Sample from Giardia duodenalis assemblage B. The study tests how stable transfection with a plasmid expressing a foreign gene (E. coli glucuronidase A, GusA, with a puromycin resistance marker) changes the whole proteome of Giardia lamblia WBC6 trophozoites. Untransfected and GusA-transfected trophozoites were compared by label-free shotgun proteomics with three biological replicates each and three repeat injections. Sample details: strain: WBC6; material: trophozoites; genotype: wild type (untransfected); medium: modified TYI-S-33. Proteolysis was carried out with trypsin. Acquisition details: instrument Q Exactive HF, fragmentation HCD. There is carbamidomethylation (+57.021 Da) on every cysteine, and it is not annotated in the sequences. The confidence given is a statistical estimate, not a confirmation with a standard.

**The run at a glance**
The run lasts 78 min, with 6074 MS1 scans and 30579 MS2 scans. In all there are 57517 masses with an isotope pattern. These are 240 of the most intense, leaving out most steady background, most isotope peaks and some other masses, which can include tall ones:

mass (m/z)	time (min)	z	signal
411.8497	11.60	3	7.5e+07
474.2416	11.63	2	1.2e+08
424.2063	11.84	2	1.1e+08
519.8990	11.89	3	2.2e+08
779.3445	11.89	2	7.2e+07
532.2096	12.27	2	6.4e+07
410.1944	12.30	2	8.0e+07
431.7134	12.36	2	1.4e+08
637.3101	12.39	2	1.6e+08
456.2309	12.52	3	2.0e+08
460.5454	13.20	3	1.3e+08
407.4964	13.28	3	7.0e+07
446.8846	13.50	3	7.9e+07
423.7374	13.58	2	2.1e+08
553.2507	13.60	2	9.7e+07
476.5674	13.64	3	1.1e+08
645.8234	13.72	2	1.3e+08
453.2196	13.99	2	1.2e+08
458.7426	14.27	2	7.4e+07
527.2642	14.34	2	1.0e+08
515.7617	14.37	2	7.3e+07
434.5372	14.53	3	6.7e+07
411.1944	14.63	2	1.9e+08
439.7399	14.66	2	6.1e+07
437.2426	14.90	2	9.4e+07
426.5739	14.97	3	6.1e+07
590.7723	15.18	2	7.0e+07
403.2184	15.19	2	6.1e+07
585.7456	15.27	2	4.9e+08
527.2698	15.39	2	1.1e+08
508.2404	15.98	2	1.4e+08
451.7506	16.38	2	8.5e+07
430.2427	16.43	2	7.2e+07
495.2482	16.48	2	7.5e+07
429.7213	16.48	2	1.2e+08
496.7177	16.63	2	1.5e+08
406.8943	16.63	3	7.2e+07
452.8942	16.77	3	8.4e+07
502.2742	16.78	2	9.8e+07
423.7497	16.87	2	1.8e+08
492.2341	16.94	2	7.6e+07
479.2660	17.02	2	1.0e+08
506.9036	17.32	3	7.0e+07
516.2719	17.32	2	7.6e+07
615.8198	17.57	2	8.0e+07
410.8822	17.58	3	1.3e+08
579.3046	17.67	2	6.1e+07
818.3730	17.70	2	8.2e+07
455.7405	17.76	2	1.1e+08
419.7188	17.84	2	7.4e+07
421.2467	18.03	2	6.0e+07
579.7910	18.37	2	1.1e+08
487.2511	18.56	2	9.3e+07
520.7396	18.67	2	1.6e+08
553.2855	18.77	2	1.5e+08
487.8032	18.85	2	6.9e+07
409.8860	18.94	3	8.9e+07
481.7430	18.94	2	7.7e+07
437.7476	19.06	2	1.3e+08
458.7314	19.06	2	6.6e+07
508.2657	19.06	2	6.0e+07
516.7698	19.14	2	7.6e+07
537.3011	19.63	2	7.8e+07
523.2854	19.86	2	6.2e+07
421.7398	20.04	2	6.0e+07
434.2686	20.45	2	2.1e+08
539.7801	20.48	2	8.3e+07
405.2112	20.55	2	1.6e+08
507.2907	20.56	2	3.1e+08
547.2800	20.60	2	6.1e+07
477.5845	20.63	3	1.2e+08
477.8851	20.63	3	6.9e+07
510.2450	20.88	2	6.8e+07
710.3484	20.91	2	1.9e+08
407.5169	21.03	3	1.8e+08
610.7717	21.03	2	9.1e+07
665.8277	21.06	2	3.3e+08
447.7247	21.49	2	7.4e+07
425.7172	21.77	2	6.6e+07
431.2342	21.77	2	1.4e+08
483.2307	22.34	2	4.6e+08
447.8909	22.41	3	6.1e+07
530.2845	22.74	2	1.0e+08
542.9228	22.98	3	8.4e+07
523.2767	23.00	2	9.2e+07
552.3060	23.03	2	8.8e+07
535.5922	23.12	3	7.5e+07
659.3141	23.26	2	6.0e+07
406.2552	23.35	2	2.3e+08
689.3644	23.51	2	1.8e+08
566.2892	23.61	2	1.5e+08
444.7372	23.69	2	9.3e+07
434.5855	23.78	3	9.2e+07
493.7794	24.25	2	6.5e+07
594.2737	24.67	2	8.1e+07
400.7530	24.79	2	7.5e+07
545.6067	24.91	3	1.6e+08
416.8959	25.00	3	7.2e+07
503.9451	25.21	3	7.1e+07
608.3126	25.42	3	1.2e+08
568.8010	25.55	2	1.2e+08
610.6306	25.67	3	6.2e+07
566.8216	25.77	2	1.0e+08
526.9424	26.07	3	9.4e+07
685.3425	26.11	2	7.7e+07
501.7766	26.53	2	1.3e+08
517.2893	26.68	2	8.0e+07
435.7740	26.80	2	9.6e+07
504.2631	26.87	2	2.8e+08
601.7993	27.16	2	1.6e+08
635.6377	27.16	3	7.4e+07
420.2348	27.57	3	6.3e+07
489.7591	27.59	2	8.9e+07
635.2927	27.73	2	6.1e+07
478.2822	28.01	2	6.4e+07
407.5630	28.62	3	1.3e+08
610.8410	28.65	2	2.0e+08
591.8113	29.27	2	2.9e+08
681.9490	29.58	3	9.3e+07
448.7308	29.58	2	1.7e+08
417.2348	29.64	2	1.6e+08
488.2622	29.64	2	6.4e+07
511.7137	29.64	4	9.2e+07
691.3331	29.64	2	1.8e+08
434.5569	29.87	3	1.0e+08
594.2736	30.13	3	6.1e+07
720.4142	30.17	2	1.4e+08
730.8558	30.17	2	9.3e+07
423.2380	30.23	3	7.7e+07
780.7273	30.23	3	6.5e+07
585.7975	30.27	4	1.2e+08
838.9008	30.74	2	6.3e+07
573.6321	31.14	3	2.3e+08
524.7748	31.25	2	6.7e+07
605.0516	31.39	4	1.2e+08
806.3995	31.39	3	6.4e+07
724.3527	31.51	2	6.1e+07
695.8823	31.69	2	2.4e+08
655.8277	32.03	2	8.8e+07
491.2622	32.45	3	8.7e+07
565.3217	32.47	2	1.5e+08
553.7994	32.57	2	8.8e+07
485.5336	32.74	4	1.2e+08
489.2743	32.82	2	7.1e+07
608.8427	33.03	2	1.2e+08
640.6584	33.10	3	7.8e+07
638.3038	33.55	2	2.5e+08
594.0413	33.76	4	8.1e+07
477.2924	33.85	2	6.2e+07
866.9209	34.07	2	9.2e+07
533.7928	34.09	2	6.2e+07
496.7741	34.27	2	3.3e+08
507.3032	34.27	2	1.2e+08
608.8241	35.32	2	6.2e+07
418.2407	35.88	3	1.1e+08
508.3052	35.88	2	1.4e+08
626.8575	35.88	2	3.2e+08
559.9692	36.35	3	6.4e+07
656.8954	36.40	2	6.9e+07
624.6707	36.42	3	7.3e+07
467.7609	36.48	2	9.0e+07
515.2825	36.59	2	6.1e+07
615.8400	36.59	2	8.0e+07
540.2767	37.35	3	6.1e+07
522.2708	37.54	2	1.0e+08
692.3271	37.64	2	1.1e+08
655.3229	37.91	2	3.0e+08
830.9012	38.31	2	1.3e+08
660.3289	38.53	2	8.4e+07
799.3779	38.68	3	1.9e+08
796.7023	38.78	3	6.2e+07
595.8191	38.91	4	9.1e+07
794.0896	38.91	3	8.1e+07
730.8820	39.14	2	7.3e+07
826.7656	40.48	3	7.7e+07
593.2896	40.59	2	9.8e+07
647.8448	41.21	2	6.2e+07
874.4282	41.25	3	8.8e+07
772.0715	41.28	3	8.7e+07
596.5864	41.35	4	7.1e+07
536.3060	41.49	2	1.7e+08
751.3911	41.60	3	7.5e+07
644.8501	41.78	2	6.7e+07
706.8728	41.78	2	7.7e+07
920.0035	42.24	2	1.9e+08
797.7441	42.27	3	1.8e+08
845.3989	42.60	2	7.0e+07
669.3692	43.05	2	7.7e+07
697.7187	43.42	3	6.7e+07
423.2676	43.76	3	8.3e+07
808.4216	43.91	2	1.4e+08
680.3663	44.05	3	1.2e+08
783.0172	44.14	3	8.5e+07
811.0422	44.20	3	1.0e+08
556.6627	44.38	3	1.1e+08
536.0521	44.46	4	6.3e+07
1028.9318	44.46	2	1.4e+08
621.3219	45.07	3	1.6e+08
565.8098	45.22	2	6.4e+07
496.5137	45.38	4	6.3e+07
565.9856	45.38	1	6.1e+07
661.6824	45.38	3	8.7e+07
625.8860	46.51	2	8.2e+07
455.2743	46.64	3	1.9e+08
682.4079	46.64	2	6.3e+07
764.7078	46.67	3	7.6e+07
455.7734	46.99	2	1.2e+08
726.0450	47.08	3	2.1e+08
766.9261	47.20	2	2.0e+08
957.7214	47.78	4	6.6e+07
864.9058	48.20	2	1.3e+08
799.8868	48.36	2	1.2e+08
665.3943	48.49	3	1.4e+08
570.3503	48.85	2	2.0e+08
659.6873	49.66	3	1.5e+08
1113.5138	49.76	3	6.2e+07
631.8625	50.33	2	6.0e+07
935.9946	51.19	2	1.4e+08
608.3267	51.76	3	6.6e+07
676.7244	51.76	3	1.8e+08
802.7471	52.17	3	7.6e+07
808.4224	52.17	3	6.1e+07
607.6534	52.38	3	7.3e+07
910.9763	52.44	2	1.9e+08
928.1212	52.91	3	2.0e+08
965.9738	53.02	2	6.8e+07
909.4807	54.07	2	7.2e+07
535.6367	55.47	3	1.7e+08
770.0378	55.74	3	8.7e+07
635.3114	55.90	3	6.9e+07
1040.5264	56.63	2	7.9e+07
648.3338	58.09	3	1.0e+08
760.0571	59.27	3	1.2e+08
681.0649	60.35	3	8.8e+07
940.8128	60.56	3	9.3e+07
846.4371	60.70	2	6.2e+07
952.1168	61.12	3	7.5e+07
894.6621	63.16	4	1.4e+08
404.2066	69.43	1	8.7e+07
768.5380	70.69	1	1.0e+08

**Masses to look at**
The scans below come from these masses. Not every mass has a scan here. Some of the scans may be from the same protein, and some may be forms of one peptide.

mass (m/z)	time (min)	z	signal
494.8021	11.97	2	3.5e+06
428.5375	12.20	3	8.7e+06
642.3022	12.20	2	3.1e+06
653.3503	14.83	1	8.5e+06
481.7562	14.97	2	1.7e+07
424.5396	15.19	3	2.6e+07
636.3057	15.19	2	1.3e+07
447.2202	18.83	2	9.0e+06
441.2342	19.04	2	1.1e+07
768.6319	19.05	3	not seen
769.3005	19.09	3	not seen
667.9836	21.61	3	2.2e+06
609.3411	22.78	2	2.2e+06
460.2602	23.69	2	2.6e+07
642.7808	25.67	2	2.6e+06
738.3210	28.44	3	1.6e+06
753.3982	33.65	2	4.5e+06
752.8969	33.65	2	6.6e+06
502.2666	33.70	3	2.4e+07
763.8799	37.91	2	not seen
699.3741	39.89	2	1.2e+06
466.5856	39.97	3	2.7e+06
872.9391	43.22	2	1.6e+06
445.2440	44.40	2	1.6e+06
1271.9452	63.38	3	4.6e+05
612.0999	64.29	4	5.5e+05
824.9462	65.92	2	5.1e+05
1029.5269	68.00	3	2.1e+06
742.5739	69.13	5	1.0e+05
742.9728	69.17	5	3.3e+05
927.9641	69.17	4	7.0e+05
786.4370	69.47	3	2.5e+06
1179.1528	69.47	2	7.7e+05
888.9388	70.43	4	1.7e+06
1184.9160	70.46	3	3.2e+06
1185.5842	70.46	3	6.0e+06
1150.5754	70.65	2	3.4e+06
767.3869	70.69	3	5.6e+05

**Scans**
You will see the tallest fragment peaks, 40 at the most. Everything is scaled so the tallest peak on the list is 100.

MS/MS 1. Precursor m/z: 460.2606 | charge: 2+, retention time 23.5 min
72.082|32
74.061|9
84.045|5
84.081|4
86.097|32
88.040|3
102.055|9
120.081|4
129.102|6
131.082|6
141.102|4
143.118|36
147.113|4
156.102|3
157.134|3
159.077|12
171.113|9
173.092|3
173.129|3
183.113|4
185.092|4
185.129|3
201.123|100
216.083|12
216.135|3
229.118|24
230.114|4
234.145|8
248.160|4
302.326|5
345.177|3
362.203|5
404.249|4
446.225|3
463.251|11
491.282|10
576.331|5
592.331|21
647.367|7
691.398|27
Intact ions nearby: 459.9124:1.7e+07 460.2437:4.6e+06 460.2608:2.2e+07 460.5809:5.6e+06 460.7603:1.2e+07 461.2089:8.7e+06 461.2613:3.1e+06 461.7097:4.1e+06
What each peak is: 72.082 imm(V) | 74.061 imm(T) | 84.081 imm(K-NH3) | 86.097 imm(L/I) | 88.040 a1+ | 129.102 y1-H2O+ | 143.118 internal GL-CO | 147.113 y1+ | 171.113 internal GL | 201.123 a2+ | 216.135 y2-H2O+ | 229.118 b2+ | 234.145 y2+ | 345.177 internal VTSG | 404.249 y4+ | 491.282 y5+ | 592.331 y6+ | 691.398 y7+
First choice: DIVTSGLSK (99%)

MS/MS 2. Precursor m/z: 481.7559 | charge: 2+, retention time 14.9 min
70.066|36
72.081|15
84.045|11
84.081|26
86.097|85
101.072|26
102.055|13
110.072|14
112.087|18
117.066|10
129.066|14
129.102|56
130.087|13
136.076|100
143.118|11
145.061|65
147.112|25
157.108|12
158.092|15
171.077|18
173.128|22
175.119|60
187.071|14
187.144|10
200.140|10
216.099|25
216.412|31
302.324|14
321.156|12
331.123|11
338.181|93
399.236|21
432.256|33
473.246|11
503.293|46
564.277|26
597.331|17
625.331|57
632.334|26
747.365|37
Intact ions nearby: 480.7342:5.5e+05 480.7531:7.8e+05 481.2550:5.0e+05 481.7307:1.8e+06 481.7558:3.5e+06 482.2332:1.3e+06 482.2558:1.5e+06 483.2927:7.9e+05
What each peak is: 70.066 imm(P) | 84.045 imm(E-H2O) | 86.097 imm(L/I) | 102.055 imm(E) | 112.087 imm(R-NH3) | 136.076 imm(Y) | 157.108 y1-H2O+ | 158.092 y1-NH3+ | 175.119 y1+ | 321.156 y2-NH3+ | 338.181 y2+ | 399.236 b3+ | 473.246 p-NH3++ | 564.277 y4+ | 597.331 a5+ | 625.331 b5+
First choice: RIEPEYR (95%)
Probable second peptide in the scan: SGADEASGLR, charge 2, m/z 481.73; its peaks: 145.061 b2+ | 216.099 b3+ | 331.123 b4+ | 432.256 y4+ | 503.293 y5+ | 632.334 y6+ | 747.365 y7+

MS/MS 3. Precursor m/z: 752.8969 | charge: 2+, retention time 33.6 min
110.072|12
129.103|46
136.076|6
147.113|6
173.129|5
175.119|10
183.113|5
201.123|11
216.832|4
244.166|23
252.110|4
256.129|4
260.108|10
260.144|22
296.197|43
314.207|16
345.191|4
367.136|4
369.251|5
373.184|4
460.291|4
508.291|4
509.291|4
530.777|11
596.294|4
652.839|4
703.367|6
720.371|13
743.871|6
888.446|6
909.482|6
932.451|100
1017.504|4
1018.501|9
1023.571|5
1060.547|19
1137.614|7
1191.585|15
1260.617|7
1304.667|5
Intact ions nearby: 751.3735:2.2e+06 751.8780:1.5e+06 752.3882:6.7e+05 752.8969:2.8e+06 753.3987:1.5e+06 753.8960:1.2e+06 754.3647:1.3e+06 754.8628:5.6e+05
What each peak is: 173.129 a2+ | 175.119 y1+ | 183.113 b2-H2O+ | 201.123 b2+ | 260.144 internal MK | 296.197 b3-H2O+ | 314.207 b3+ | 460.291 y4+ | 530.777 y9++ | 596.294 y10++ | 652.839 y11++ | 703.367 y12++ | 720.371 y6+ | 932.451 y8+ | 1060.547 y9+ | 1191.585 y10+ | 1304.667 y11+
First choice: VTIMKPDMELATR (99%)

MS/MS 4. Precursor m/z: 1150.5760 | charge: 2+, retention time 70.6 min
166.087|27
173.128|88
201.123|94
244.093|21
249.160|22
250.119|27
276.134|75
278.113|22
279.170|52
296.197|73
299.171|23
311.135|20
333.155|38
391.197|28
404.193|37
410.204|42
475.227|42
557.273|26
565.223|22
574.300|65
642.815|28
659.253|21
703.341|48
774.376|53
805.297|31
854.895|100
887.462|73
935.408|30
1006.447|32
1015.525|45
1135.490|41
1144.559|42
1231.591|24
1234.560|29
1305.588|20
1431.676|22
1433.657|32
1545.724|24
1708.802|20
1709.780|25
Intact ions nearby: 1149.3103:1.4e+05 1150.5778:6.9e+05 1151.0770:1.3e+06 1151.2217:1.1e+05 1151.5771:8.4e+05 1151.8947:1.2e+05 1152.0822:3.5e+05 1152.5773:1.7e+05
What each peak is: 166.087 y1+ | 173.128 internal IS-CO | 201.123 internal IS | 244.093 internal EN | 250.119 internal NY-CO | 276.134 b2+ | 278.113 internal NY | 279.170 y2+ | 299.171 internal GAAV | 333.155 b3+ | 391.197 internal NYI | 404.193 b4+ | 475.227 b5+ | 557.273 b6-NH3+ | 574.300 b6+ | 703.341 b7+ | 774.376 b8+ | 887.462 b9+ | 1015.525 b10+ | 1144.559 b11+ | 1231.591 b12+ | 1431.676 b14+ | 1545.724 b15+
First choice: FQGAAVEALQESAENYIISLF (99%)

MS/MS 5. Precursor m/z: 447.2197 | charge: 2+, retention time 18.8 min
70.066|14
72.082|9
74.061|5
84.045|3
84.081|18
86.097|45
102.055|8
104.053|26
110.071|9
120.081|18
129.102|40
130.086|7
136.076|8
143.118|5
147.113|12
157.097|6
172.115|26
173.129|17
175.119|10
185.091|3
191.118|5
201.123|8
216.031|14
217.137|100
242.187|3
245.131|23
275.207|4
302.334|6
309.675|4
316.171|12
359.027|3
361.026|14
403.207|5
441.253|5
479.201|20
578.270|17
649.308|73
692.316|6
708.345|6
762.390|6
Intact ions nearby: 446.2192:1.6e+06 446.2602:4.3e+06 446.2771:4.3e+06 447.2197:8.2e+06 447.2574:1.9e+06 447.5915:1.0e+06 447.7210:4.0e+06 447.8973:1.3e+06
What each peak is: 72.082 imm(V) | 86.097 imm(L/I) | 104.053 imm(M) | 175.119 y1+ | 217.137 a2+ | 245.131 b2+ | 316.171 b3+ | 479.201 y4+ | 578.270 y5+ | 649.308 y6+ | 762.390 y7+
First choice: MIAVSCGR (99%)

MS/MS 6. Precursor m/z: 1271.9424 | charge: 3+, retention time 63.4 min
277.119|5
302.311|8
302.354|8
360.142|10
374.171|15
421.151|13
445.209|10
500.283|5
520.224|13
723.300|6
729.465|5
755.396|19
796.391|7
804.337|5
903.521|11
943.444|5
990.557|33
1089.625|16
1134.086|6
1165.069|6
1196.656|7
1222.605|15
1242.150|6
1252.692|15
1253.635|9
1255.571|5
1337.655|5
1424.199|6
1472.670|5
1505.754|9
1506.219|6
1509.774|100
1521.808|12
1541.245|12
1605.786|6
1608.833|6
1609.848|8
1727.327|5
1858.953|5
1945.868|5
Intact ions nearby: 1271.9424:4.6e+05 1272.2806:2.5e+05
What each peak is: 277.119 internal FE | 360.142 b3+ | 374.171 internal EPF | 421.151 internal PCY | 445.209 internal PFEA | 520.224 internal YVPC | 723.300 internal PFEAYD | 729.465 y7+ | 755.396 y14++ | 804.337 b7+ | 903.521 y9+ | 990.557 y10+ | 1089.625 y11+ | 1134.086 y21++ | 1252.692 y12+ | 1509.774 y14+ | 1608.833 y15+ | 1609.848 y15+ isotope | 1727.327 y31++ | 1858.953 y17+
First choice: TEEPFEAYDGFFIHTGISYVPCYVSSSSGALLLR with an M+1 precursor (90%)

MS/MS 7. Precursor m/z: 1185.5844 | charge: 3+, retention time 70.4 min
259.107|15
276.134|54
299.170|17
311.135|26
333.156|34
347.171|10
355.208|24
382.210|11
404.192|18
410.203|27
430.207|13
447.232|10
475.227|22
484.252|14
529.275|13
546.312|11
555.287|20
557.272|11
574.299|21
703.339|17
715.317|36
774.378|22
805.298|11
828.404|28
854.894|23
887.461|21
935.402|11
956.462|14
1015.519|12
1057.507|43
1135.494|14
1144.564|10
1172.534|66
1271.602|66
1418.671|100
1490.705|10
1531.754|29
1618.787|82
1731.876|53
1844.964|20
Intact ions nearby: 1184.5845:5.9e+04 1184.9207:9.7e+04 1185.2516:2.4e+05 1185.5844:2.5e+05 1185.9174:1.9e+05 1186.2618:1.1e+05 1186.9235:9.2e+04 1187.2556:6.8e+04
What each peak is: 259.107 b2-NH3+ | 276.134 b2+ | 299.170 internal GAAV | 333.156 b3+ | 355.208 y3+ | 404.192 b4+ | 447.232 a5+ | 475.227 b5+ | 484.252 y4+ | 555.287 y5+ | 557.272 b6-NH3+ | 574.299 b6+ | 703.339 b7+ | 715.317 y6+ | 774.378 b8+ | 828.404 y7+ | 887.461 b9+ | 956.462 y8+ | 1015.519 b10+ | 1057.507 y9+ | 1144.564 b11+ | 1172.534 y10+ | 1271.602 y11+ | 1418.671 y12+ | 1531.754 y13+ | 1618.787 y14+ | 1731.876 y15+ | 1844.964 y16+
First choice: FQGAAVEALQESAENYIISLFVDTQLCAEHAK with an M+2 precursor (95%)

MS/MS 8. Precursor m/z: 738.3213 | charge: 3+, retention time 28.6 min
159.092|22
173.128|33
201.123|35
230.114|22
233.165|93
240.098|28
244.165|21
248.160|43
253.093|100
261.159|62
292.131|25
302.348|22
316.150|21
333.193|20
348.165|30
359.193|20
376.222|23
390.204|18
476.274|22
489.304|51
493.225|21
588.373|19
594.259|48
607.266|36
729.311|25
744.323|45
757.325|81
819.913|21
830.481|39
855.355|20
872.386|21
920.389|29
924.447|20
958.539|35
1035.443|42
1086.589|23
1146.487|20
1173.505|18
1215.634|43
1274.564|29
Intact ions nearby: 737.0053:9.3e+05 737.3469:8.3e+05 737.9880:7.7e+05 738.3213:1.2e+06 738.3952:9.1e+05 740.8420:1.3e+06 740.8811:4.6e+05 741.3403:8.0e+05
What each peak is: 159.092 imm(W) | 253.093 b2+ | 333.193 y2+ | 348.165 b3-H2O+ | 493.225 y3+ | 594.259 b6+ | 607.266 y4+ | 744.323 y5+ | 757.325 b7+ | 855.355 y6-NH3+ | 872.386 y6+ | 920.389 b8+ | 1035.443 y7+ | 1146.487 y8-NH3+
First choice: HDLGNGYYQQYQHNCWK with an M+2 precursor (98%)

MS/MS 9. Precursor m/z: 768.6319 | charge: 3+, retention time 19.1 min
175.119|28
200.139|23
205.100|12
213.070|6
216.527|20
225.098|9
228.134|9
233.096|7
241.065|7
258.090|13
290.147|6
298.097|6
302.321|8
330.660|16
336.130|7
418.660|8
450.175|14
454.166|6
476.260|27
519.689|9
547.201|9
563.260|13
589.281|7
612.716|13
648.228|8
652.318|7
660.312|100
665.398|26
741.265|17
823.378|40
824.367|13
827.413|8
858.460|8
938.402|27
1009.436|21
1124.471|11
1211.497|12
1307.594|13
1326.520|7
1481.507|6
What each peak is: 175.119 y1+ | 258.090 b2+ | 290.147 y2+ | 298.097 internal HC | 330.660 y5++ | 450.175 y3+ | 454.166 b8++ | 547.201 b10++ | 563.260 y4+ | 648.228 b12++ | 660.312 y5+ | 741.265 b14++ | 823.378 y6+ | 938.402 y7+ | 1009.436 y8+ | 1124.471 y9+ | 1211.497 y10+ | 1326.520 y11+ | 1481.507 b14+
First choice: CPHCHGTGADSDADYPICDR (99%)

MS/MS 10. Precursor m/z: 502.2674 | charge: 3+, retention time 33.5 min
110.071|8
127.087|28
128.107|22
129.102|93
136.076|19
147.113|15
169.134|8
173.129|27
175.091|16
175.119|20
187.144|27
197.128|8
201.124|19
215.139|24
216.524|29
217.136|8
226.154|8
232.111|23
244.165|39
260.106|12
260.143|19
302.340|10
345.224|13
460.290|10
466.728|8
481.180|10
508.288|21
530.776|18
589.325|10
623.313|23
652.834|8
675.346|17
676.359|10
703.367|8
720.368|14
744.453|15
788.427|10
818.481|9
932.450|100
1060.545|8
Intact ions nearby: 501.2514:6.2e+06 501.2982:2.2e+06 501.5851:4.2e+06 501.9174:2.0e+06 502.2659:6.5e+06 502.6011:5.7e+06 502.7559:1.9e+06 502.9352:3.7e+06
Same neutral mass as scan 3, in a different charge state and at about the same time. Shared peaks include that scan's y1+, y4+, y6+, y8+, y9+, y9++, y11++ and y12++.
What each peak is: 173.129 a2+ | 175.119 y1+ | 201.124 b2+ | 460.290 y4+ | 466.728 y8++ | 530.776 y9++ | 589.325 y5+ | 652.834 y11++ | 703.367 y12++ | 720.368 y6+ | 932.450 y8+ | 1060.545 y9+
First choice: VTIMKPDMELATR (99%)
Probable second peptide in the scan: DNHNLTALDYAVR, charge 3, m/z 501.25; its peaks: 345.224 y3+ | 481.180 b4+ | 508.288 y4+ | 623.313 y5+

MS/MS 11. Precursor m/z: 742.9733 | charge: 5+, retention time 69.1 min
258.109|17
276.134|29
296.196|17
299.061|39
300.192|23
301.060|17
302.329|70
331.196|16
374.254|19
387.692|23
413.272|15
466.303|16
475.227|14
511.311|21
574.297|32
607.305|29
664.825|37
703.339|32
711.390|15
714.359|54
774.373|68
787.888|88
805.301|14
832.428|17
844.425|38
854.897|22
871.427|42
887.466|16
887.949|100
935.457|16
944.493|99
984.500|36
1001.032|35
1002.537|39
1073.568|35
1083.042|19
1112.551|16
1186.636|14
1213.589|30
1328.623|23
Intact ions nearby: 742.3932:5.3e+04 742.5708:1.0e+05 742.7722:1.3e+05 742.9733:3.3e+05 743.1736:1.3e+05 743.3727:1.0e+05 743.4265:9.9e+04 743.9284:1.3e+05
What each peak is: 258.109 internal QE | 276.134 b2+ | 374.254 y3+ | 475.227 b5+ | 511.311 y4+ | 574.297 b6+ | 607.305 y10++ | 664.825 y11++ | 703.339 b7+ | 711.390 y6+ | 714.359 y12++ | 774.373 b8+ | 787.888 y13++ | 844.425 y14++ | 871.427 y7+ | 887.466 b9+ | 887.949 y15++ | 944.493 y16++ | 984.500 y8+ | 1001.032 y17++ | 1073.568 y18-H2O++ | 1112.551 y9+ | 1213.589 y10+ | 1328.623 y11+
First choice: FQGAAVEALQESAENYIISLFVDTQLCAEHAKR with an M+2 precursor (95%)

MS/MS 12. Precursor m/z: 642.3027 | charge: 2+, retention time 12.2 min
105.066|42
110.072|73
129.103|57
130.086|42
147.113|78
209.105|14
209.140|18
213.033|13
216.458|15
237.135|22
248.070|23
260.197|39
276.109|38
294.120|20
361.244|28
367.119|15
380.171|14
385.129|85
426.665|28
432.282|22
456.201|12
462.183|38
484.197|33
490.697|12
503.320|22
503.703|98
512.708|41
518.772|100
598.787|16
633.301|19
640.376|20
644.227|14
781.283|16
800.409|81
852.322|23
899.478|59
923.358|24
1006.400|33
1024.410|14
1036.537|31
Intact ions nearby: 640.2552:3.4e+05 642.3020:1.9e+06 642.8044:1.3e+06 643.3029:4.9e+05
What each peak is: 110.072 imm(H) | 129.103 y1-H2O+ | 130.086 y1-NH3+ | 147.113 y1+ | 209.105 internal HA | 209.140 internal HV-CO | 237.135 internal HV | 248.070 b2+ | 260.197 y2+ | 361.244 y3+ | 367.119 b3-H2O+ | 385.129 b3+ | 426.665 b7++ | 432.282 y4+ | 456.201 a4+ | 462.183 b8++ | 484.197 b4+ | 503.320 y5+ | 503.703 b9-H2O++ | 512.708 b9++ | 518.772 y9++ | 598.787 y10++ | 633.301 p-H2O++ | 640.376 y6+ | 644.227 b5+ | 781.283 b6+ | 800.409 y7+ | 852.322 b7+ | 899.478 y8+ | 923.358 b8+ | 1006.400 b9-H2O+ | 1024.410 b9+ | 1036.537 y9+
First choice: SCHVCHAATIK (99%)

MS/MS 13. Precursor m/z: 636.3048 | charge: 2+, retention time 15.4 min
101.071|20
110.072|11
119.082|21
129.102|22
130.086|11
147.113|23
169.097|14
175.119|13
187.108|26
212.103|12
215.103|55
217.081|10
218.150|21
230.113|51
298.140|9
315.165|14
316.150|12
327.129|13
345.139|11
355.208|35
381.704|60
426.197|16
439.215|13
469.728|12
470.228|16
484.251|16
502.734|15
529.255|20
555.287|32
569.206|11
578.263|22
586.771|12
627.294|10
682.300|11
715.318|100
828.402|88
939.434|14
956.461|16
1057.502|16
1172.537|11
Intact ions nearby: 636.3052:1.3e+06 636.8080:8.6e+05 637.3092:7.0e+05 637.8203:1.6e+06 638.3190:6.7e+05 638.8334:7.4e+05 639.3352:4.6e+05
What each peak is: 101.071 imm(Q) | 110.072 imm(H) | 129.102 y1-H2O+ | 130.086 y1-NH3+ | 147.113 y1+ | 187.108 a2+ | 212.103 internal TQ-H2O | 215.103 b2+ | 217.081 internal DT | 218.150 y2+ | 230.113 internal TQ | 298.140 b3-H2O+ | 316.150 b3+ | 327.129 internal DTQ-H2O | 345.139 internal DTQ | 355.208 y3+ | 426.197 b4-H2O+ | 469.728 y8-H2O++ | 484.251 y4+ | 529.255 y9++ | 555.287 y5+ | 578.263 y10-NH3++ | 586.771 y10++ | 627.294 p-H2O++ | 715.318 y6+ | 828.402 y7+ | 939.434 y8-NH3+ | 956.461 y8+ | 1057.502 y9+ | 1172.537 y10+
First choice: VDTQLCAEHAK (99%)

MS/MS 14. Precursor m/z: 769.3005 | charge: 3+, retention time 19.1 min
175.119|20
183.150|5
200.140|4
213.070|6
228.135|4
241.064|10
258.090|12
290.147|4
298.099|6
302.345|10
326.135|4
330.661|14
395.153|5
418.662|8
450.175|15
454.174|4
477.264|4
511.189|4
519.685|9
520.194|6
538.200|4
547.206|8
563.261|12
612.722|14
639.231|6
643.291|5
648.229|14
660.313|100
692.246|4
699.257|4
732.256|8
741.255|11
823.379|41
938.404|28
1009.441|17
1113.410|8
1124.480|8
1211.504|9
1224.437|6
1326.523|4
What each peak is: 175.119 y1+ | 258.090 b2+ | 290.147 y2+ | 298.099 internal HC | 330.661 y5++ | 395.153 b3+ | 450.175 y3+ | 454.174 b8++ | 538.200 b10-H2O++ | 547.206 b10++ | 563.261 y4+ | 639.231 b12-H2O++ | 643.291 y5-NH3+ | 648.229 b12++ | 660.313 y5+ | 692.246 b5+ | 732.256 b14-H2O++ | 741.255 b14++ | 823.379 y6+ | 938.404 y7+ | 1009.441 y8+ | 1124.480 y9+ | 1211.504 y10+ | 1326.523 y11+
First choice: CPHCHGTGADSDADYPICDR with an M+2 precursor (99%)

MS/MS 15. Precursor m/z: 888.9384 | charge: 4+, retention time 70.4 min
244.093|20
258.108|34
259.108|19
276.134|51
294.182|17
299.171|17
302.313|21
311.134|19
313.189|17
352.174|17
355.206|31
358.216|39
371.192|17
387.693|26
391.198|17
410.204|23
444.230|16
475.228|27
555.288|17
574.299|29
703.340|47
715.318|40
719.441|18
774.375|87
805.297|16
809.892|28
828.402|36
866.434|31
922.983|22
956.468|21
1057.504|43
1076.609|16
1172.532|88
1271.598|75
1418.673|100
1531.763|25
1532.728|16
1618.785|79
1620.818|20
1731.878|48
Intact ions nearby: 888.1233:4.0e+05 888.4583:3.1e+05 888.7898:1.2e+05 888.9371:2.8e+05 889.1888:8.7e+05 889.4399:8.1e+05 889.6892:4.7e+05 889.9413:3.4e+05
Compared with scan 4, the neutral mass is about 1252.59 Da heavier. The peaks in common include scan 4's b2+, b5+, b6+, b7+ and b8+. Shifted by that mass: that scan's y1+ to 1418.673 (y12+ here), y2+ to 1531.763 (y13+ here).
What each peak is: 244.093 internal EN | 258.108 internal QE | 259.108 b2-NH3+ | 276.134 b2+ | 299.171 internal GAAV | 355.206 y3+ | 371.192 internal LQE | 391.198 internal NYI | 475.228 b5+ | 555.288 y5+ | 574.299 b6+ | 703.340 b7+ | 715.318 y6+ | 774.375 b8+ | 809.892 y14++ | 828.402 y7+ | 866.434 y15++ | 922.983 y16++ | 956.468 y8+ | 1057.504 y9+ | 1172.532 y10+ | 1271.598 y11+ | 1418.673 y12+ | 1531.763 y13+ | 1618.785 y14+ | 1731.878 y15+
First choice: FQGAAVEALQESAENYIISLFVDTQLCAEHAK (99%)

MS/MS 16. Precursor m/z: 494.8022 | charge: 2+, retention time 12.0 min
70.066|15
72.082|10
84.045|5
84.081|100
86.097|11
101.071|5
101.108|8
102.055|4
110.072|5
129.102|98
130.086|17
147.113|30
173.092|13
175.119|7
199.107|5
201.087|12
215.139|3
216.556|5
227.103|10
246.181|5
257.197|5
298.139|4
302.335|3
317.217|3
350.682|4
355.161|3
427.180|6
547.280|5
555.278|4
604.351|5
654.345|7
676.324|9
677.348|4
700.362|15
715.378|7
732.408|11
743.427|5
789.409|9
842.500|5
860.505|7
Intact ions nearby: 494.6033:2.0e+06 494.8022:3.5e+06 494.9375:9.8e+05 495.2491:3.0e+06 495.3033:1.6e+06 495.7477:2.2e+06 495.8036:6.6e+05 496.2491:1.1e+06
What each peak is: 72.082 imm(V) | 84.045 imm(Q-NH3) | 84.081 imm(K-NH3) | 101.071 imm(Q) | 101.108 a1+ | 129.102 y1-H2O+ | 130.086 y1-NH3+ | 147.113 y1+ | 246.181 y2+ | 257.197 b2+ | 317.217 y3+ | 604.351 y6+ | 715.378 y7-NH3+ | 732.408 y7+ | 743.427 b7+ | 842.500 b8+ | 860.505 y8+
First choice: KKQGMVAVK (99%)

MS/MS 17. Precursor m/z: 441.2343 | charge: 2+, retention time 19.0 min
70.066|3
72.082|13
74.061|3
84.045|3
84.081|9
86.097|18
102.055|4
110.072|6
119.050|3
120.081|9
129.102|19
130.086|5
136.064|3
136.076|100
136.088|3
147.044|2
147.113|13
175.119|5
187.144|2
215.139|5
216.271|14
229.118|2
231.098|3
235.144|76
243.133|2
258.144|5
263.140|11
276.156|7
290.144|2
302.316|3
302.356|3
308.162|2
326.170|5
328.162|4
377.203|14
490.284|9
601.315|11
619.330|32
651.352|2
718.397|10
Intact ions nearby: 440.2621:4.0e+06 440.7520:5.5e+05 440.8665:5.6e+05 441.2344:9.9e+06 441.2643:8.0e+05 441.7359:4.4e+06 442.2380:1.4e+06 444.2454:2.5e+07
What each peak is: 72.082 imm(V) | 74.061 imm(T) | 84.045 imm(E-H2O) | 84.081 imm(K-NH3) | 86.097 imm(L/I) | 102.055 imm(E) | 129.102 y1-H2O+ | 130.086 y1-NH3+ | 136.076 imm(Y) | 147.113 y1+ | 187.144 internal LT-CO | 215.139 internal LT | 229.118 internal VE | 231.098 internal TE | 235.144 a2+ | 243.133 internal EL | 258.144 y2-H2O+ | 263.140 b2+ | 276.156 y2+ | 377.203 y3+ | 490.284 y4+ | 601.315 y5-H2O+ | 619.330 y5+ | 718.397 y6+
First choice: YVELTEK (99%)

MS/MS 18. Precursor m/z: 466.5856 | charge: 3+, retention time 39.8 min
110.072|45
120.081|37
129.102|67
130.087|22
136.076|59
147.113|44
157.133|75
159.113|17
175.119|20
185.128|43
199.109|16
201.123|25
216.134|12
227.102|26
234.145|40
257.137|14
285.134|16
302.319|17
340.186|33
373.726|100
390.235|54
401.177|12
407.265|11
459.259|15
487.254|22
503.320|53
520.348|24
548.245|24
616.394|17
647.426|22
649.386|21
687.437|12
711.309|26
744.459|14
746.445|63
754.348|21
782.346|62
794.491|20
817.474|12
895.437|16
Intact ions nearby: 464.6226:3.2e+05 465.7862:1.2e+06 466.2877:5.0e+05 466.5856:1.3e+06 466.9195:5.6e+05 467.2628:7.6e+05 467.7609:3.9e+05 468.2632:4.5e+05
What each peak is: 120.081 imm(F) | 129.102 y1-H2O+ | 130.087 y1-NH3+ | 136.076 imm(Y) | 147.113 y1+ | 216.134 y2-H2O+ | 234.145 y2+ | 390.235 y4+ | 401.177 b3+ | 503.320 y5+ | 548.245 b4+ | 687.437 y7+ | 711.309 b5+ | 754.348 a6+ | 782.346 b6+ | 895.437 b7+
First choice: ERDFYAILGVSK (99%)

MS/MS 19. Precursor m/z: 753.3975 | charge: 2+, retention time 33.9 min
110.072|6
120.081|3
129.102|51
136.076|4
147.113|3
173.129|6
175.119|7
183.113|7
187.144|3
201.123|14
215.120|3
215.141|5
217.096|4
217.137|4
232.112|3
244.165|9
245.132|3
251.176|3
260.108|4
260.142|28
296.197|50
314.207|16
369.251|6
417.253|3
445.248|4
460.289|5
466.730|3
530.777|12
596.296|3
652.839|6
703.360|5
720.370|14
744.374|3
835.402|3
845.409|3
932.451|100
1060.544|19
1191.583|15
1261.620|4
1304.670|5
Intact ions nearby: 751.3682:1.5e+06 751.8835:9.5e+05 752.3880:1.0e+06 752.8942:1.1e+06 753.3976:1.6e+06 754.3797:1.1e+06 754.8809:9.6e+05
What each peak is: 173.129 a2+ | 175.119 y1+ | 183.113 b2-H2O+ | 187.144 internal TI-CO | 201.123 b2+ | 215.141 internal TI | 217.137 internal IM-CO | 245.132 internal IM | 260.142 internal MK | 296.197 b3-H2O+ | 314.207 b3+ | 417.253 a4+ | 445.248 b4+ | 460.289 y4+ | 466.730 y8++ | 530.777 y9++ | 596.296 y10++ | 652.839 y11++ | 703.360 y12++ | 720.370 y6+ | 835.402 y7+ | 932.451 y8+ | 1060.544 y9+ | 1191.583 y10+ | 1304.670 y11+
First choice: VTIMKPDMELATR with an M+1 precursor (99%)

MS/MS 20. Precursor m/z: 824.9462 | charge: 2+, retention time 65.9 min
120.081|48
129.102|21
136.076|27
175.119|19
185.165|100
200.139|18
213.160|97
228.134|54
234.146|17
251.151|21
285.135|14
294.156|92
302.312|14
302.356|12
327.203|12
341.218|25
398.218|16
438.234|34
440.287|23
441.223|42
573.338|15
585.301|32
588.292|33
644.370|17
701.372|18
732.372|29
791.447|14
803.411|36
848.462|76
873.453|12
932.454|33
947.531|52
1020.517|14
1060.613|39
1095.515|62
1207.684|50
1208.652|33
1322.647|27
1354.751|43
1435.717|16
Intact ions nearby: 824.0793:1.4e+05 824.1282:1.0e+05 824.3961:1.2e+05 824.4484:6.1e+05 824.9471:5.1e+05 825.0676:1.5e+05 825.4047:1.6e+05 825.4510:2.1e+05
What each peak is: 120.081 imm(F) | 129.102 y1-H2O+ | 136.076 imm(Y) | 185.165 a2+ | 200.139 internal IN-CO | 213.160 b2+ | 228.134 internal IN | 234.146 y2+ | 327.203 internal VIN | 341.218 internal INL | 438.234 y4+ | 440.287 b4+ | 585.301 y5+ | 732.372 y6+ | 803.411 y7+ | 932.454 y8+ | 1095.515 y9+ | 1322.647 y11+ | 1435.717 y12+
First choice: LVINLYEAFFGFSK with an M+1 precursor (99%)

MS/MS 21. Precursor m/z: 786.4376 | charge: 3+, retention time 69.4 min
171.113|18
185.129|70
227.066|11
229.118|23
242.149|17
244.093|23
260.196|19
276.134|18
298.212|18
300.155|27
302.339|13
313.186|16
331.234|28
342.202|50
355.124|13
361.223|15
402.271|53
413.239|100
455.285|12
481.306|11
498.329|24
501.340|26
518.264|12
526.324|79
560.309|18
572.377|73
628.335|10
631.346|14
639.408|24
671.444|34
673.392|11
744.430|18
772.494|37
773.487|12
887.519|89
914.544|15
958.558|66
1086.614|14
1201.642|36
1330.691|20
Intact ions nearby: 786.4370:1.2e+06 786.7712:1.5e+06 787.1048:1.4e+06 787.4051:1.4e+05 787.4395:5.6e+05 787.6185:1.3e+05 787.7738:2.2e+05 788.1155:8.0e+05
What each peak is: 171.113 internal GL | 185.129 b2+ | 229.118 internal ID | 242.149 internal AGL | 244.093 internal DQ | 260.196 y2+ | 276.134 internal FAG | 298.212 b3+ | 300.155 internal GLE | 313.186 internal AVAA | 331.234 y3+ | 342.202 internal IID | 402.271 y4+ | 413.239 b4+ | 455.285 internal IIDL | 498.329 a5+ | 501.340 y5+ | 526.324 b5+ | 572.377 y6+ | 639.408 b6+ | 671.444 y7+ | 772.494 y8+ | 887.519 y9+ | 958.558 y10+ | 1086.614 y11+ | 1201.642 y12+ | 1330.691 y13+
First choice: AIIDLIFAGLEDQADTVAVAAIK (99%)

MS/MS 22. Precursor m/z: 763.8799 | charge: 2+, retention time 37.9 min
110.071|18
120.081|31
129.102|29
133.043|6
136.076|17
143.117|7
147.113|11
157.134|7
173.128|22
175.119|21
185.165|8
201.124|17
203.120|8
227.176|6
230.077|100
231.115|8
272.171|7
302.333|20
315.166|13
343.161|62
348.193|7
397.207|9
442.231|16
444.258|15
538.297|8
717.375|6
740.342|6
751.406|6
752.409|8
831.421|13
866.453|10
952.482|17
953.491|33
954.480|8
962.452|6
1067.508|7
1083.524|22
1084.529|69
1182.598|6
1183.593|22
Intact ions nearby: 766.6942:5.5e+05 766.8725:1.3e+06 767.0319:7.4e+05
What each peak is: 136.076 imm(Y) | 173.128 internal SL-CO | 175.119 y1+ | 201.124 internal SL | 203.120 internal VM-CO | 230.077 b2+ | 231.115 internal VM | 315.166 a3+ | 343.161 b3+ | 442.231 b4+ | 538.297 y4+ | 751.406 y7+ | 752.409 y7+ isotope | 952.482 y9+ | 953.491 y9+ isotope | 1083.524 y10+ | 1084.529 y10+ isotope | 1182.598 y11+ | 1183.593 y11+ isotope
First choice: DNLVMSNGGVYSLR with an M+2 precursor (99%)

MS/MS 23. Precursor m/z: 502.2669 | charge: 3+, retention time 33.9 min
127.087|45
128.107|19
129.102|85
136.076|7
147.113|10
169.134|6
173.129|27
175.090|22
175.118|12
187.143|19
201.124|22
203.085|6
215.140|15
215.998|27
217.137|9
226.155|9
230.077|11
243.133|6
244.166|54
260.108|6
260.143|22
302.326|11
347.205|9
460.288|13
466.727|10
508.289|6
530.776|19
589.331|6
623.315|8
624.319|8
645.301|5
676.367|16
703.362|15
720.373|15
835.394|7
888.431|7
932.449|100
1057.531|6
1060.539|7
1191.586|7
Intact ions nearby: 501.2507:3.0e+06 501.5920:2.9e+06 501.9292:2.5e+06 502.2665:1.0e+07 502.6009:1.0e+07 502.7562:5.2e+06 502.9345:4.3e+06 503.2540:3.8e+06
The same neutral mass as scan 3, in a different charge state and at about the same time. Shared peaks include scan 3's y1+, y4+, y6+, y8+, y9+, y9++, y10+ and y12++.
What each peak is: 173.129 a2+ | 175.118 y1+ | 201.124 b2+ | 347.205 y3+ | 460.288 y4+ | 466.727 y8++ | 530.776 y9++ | 589.331 y5+ | 703.362 y12++ | 720.373 y6+ | 835.394 y7+ | 932.449 y8+ | 1060.539 y9+ | 1191.586 y10+
First choice: VTIMKPDMELATR (99%)

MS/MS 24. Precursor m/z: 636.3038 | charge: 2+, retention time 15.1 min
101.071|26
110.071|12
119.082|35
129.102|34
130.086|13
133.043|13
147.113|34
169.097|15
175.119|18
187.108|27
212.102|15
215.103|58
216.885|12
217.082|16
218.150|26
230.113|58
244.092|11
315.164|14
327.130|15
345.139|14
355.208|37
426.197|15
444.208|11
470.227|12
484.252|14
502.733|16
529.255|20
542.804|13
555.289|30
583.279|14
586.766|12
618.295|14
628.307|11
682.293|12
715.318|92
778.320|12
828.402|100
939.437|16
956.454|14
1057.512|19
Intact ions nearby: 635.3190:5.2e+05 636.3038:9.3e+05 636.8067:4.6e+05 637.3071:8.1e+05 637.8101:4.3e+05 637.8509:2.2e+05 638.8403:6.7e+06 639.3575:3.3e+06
The same precursor as scan 13 and at about the same time. The peaks in common include that scan's y4+, y5+, y6+, y7+, y8+, y9+, y9++ and y10++.
What each peak is: 101.071 imm(Q) | 110.071 imm(H) | 129.102 y1-H2O+ | 130.086 y1-NH3+ | 133.043 imm(C(cam)) | 147.113 y1+ | 187.108 a2+ | 212.102 internal TQ-H2O | 215.103 b2+ | 217.082 internal DT | 218.150 y2+ | 230.113 internal TQ | 327.130 internal DTQ-H2O | 345.139 internal DTQ | 355.208 y3+ | 426.197 b4-H2O+ | 444.208 b4+ | 484.252 y4+ | 529.255 y9++ | 555.289 y5+ | 586.766 y10++ | 715.318 y6+ | 828.402 y7+ | 939.437 y8-NH3+ | 956.454 y8+ | 1057.512 y9+
First choice: VDTQLCAEHAK (99%)

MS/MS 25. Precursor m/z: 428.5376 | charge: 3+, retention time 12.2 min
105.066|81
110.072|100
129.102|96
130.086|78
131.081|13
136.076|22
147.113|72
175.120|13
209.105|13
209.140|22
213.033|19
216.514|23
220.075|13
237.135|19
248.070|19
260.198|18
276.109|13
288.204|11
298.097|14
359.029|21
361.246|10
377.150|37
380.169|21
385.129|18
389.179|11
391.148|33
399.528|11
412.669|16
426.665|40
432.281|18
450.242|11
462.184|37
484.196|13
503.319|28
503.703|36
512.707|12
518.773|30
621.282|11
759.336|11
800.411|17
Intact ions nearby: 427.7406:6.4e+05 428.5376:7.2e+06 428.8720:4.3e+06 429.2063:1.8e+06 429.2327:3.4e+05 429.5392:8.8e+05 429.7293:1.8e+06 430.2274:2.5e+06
The same neutral mass as scan 12, in a different charge state and at about the same time. The peaks in common include that scan's b9++, y1+, y2+, y3+, y4+, y5+, y7+ and y9++.
What each peak is: 110.072 imm(H) | 129.102 y1-H2O+ | 130.086 y1-NH3+ | 147.113 y1+ | 209.105 internal HA | 209.140 internal HV-CO | 220.075 a2+ | 237.135 internal HV | 248.070 b2+ | 260.198 y2+ | 298.097 internal CH | 361.246 y3+ | 385.129 b3+ | 391.148 b6++ | 399.528 y10+++ | 426.665 b7++ | 432.281 y4+ | 450.242 y8++ | 462.184 b8++ | 484.196 b4+ | 503.319 y5+ | 503.703 b9-H2O++ | 512.707 b9++ | 518.773 y9++ | 800.411 y7+
First choice: SCHVCHAATIK (99%)

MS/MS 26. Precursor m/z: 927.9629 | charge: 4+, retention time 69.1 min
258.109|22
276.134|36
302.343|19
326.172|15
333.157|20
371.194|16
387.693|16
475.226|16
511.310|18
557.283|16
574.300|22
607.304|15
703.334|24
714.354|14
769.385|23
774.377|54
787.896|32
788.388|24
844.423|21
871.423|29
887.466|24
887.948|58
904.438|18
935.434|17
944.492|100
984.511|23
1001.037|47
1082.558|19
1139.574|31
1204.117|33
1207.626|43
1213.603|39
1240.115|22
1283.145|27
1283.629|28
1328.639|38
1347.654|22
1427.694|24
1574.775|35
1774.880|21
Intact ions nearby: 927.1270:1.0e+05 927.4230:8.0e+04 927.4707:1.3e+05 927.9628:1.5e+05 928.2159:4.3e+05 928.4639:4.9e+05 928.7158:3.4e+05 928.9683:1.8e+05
Against scan 15, the neutral mass is about 156.10 Da heavier. The peaks in common include scan 15's b2+, b5+, b6+, b7+ and b8+. Moved by the same mass: that scan's y3+ to 511.310 (y4+ here), y6+ to 871.423 (y7+ here), y7+ to 984.511 (y8+ here), y9+ to 1213.603 (y10+ here), y10+ to 1328.639 (y11+ here).
What each peak is: 258.109 internal QE | 276.134 b2+ | 333.157 b3+ | 371.194 internal LQE | 475.226 b5+ | 511.310 y4+ | 557.283 b6-NH3+ | 574.300 b6+ | 607.304 y10++ | 703.334 b7+ | 714.354 y12++ | 774.377 b8+ | 787.896 y13++ | 844.423 y14++ | 871.423 y7+ | 887.466 b9+ | 887.948 y15++ | 944.492 y16++ | 984.511 y8+ | 1001.037 y17++ | 1082.558 y18++ | 1139.574 y19++ | 1204.117 y20++ | 1213.603 y10+ | 1283.145 y22++ | 1328.639 y11+ | 1347.654 y23++ | 1427.694 y12+ | 1574.775 y13+ | 1774.880 y15+
First choice: FQGAAVEALQESAENYIISLFVDTQLCAEHAKR (99%)

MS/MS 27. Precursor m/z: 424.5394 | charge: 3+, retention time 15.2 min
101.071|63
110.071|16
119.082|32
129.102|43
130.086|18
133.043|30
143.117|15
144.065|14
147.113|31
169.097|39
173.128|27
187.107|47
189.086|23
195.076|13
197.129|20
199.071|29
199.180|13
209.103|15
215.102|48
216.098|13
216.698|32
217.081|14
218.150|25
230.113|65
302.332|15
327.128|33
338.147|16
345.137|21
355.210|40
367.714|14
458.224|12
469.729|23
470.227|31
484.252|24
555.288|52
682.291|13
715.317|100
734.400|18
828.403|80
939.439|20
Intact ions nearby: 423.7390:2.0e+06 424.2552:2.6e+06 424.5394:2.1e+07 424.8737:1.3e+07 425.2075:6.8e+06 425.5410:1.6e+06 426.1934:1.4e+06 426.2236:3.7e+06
The same neutral mass as scan 13, at another charge and at about the same time. Recurring here: that scan's b2+, y1+, y2+, y3+, y4+, y5+, y6+ and y7+.
What each peak is: 101.071 imm(Q) | 110.071 imm(H) | 129.102 y1-H2O+ | 130.086 y1-NH3+ | 133.043 imm(C(cam)) | 147.113 y1+ | 187.107 a2+ | 189.086 internal DT-CO | 199.071 internal DT-H2O | 209.103 internal HA | 215.102 b2+ | 217.081 internal DT | 218.150 y2+ | 230.113 internal TQ | 327.128 internal DTQ-H2O | 338.147 internal AEH | 345.137 internal DTQ | 355.210 y3+ | 458.224 internal DTQL | 469.729 y8-H2O++ | 484.252 y4+ | 555.288 y5+ | 715.317 y6+ | 828.403 y7+ | 939.439 y8-NH3+
First choice: VDTQLCAEHAK (99%)

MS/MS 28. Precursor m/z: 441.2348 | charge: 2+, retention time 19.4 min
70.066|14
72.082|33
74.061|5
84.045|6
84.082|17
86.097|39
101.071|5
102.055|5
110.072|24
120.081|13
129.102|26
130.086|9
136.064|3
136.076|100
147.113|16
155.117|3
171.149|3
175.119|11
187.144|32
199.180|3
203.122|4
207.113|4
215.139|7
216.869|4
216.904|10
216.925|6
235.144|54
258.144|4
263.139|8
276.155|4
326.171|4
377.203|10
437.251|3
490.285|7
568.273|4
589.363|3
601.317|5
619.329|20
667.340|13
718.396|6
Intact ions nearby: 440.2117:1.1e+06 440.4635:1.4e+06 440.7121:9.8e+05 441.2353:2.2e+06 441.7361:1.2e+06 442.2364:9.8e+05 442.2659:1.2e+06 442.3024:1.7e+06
The same precursor as scan 17 and at about the same time. Shared peaks include that scan's b2+, y1+, y2+, y3+, y4+, y5+ and y6+.
What each peak is: 72.082 imm(V) | 74.061 imm(T) | 84.045 imm(E-H2O) | 84.082 imm(K-NH3) | 86.097 imm(L/I) | 102.055 imm(E) | 129.102 y1-H2O+ | 130.086 y1-NH3+ | 136.076 imm(Y) | 147.113 y1+ | 187.144 internal LT-CO | 215.139 internal LT | 235.144 a2+ | 258.144 y2-H2O+ | 263.139 b2+ | 276.155 y2+ | 377.203 y3+ | 490.285 y4+ | 601.317 y5-H2O+ | 619.329 y5+ | 718.396 y6+
First choice: YVELTEK (99%)

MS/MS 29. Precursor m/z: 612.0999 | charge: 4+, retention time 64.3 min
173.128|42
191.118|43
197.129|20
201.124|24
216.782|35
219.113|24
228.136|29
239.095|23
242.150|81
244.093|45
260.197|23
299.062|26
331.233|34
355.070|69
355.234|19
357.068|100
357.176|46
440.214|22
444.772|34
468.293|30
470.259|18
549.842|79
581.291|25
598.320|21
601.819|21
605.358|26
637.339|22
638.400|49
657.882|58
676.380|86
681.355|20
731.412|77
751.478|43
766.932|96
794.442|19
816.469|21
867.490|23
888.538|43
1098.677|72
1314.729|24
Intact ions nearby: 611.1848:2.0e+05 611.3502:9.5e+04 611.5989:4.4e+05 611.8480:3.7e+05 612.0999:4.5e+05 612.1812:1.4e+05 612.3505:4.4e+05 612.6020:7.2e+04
What each peak is: 173.128 internal TV-CO | 191.118 internal AF-CO | 201.124 internal TV | 219.113 internal AF | 228.136 internal LN | 242.150 b3+ | 244.093 internal NE | 260.197 y2+ | 331.233 y3+ | 355.234 b4+ | 357.176 internal LNE | 444.772 y8++ | 468.293 y4+ | 470.259 internal ILNE | 549.842 y10++ | 581.291 b6-NH3+ | 598.320 b6+ | 605.358 y11-H2O++ | 638.400 y6+ | 657.882 y12++ | 731.412 y13++ | 751.478 y7+ | 766.932 y14++ | 794.442 b8-H2O+ | 816.469 y15++ | 888.538 y8+ | 1098.677 y10+
First choice: GAILNELTVAFSEPIHIAVHALK with an M+2 precursor (99%)

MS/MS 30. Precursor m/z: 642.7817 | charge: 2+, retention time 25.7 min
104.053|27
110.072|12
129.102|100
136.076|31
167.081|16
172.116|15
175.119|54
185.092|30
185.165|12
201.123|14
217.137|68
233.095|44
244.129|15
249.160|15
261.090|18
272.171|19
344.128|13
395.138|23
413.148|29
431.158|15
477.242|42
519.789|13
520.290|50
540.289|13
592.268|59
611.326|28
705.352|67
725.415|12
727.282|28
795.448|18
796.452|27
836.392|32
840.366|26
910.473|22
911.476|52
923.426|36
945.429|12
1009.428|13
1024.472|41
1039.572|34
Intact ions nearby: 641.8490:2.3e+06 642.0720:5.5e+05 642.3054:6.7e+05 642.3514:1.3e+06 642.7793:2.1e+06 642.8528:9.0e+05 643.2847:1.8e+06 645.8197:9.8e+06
What each peak is: 104.053 imm(M) | 175.119 y1+ | 233.095 a2+ | 261.090 b2+ | 344.128 b3-H2O+ | 431.158 b4-H2O+ | 477.242 y4+ | 592.268 y5+ | 705.352 y6+ | 836.392 y7+ | 923.426 y8+ | 1024.472 y9+
First choice: EMTSMLDTSNR (99%)
Probable second peptide in the scan: MIKDAIAHLDR, charge 2, m/z 641.85; its peaks: 540.289 y4+ | 611.326 y5+ | 795.448 y7+ | 910.473 y8+

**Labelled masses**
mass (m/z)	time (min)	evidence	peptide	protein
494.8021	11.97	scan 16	KKQGMVAVK	Histone H3 (A0A132NYB8)
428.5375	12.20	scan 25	SCHVCHAATIK	Chaperone protein dnaJ (A0A132NN54)
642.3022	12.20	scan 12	SCHVCHAATIK	Chaperone protein dnaJ (A0A132NN54)
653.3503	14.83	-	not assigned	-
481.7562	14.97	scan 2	RIEPEYR	Histone H3 (A0A132NYB8)
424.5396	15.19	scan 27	VDTQLCAEHAK	Histone H3 (A0A132NYB8)
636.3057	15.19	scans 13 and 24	VDTQLCAEHAK	Histone H3 (A0A132NYB8)
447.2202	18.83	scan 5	MIAVSCGR	-
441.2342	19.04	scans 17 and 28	YVELTEK	-
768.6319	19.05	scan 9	CPHCHGTGADSDADYPICDR	Chaperone protein dnaJ (A0A132NN54)
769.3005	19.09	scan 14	CPHCHGTGADSDADYPICDR with an M+2 precursor	Chaperone protein dnaJ (A0A132NN54)
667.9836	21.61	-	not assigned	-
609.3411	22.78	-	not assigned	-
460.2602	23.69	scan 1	DIVTSGLSK	Histone H3 (A0A132NYB8)
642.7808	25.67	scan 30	EMTSMLDTSNR	-
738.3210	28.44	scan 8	HDLGNGYYQQYQHNCWK with an M+2 precursor	Chaperone protein dnaJ (A0A132NN54)
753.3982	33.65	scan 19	VTIMKPDMELATR with an M+1 precursor	Histone H3 (A0A132NYB8)
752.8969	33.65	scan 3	VTIMKPDMELATR	Histone H3 (A0A132NYB8)
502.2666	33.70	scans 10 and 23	VTIMKPDMELATR	Histone H3 (A0A132NYB8)
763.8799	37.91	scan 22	DNLVMSNGGVYSLR with an M+2 precursor	-
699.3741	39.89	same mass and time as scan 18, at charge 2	ERDFYAILGVSK	Chaperone protein dnaJ (A0A132NN54)
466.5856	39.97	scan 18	ERDFYAILGVSK	Chaperone protein dnaJ (A0A132NN54)
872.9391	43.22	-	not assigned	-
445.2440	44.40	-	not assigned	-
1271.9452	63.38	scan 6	TEEPFEAYDGFFIHTGISYVPCYVSSSSGALLLR with an M+1 precursor	-
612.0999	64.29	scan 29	GAILNELTVAFSEPIHIAVHALK with an M+2 precursor	-
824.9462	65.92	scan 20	LVINLYEAFFGFSK with an M+1 precursor	Chaperone protein dnaJ (A0A132NN54)
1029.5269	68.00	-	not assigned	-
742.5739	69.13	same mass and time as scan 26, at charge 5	FQGAAVEALQESAENYIISLFVDTQLCAEHAKR	Histone H3 (A0A132NYB8)
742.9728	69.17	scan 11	FQGAAVEALQESAENYIISLFVDTQLCAEHAKR with an M+2 precursor	Histone H3 (A0A132NYB8)
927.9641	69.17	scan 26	FQGAAVEALQESAENYIISLFVDTQLCAEHAKR	Histone H3 (A0A132NYB8)
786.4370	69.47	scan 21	AIIDLIFAGLEDQADTVAVAAIK	-
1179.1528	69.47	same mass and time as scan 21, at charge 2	AIIDLIFAGLEDQADTVAVAAIK	-
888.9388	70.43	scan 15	FQGAAVEALQESAENYIISLFVDTQLCAEHAK	Histone H3 (A0A132NYB8)
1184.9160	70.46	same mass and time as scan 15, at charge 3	FQGAAVEALQESAENYIISLFVDTQLCAEHAK	Histone H3 (A0A132NYB8)
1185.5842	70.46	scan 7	FQGAAVEALQESAENYIISLFVDTQLCAEHAK with an M+2 precursor	Histone H3 (A0A132NYB8)
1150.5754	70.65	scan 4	FQGAAVEALQESAENYIISLF	Histone H3 (A0A132NYB8)
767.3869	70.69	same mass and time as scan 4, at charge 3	FQGAAVEALQESAENYIISLF	Histone H3 (A0A132NYB8)

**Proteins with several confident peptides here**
- Scans 1, 2, 3, 4, 7, 10, 11, 13, 15, 16, 19, 23, 24, 26 and 27: 8 peptides of Histone H3 (QR46_0952, A0A132NYB8). These scans cover residues 43-51, 75-83, 88-133 and 137-143 of its 146 residues.
- Scans 8, 9, 12, 14, 18, 20 and 25: 5 peptides of Chaperone protein dnaJ (QR46_4514, A0A132NN54). These scans cover residues 24-35, 154-173, 184-200, 211-221 and 283-296 of its 372 residues.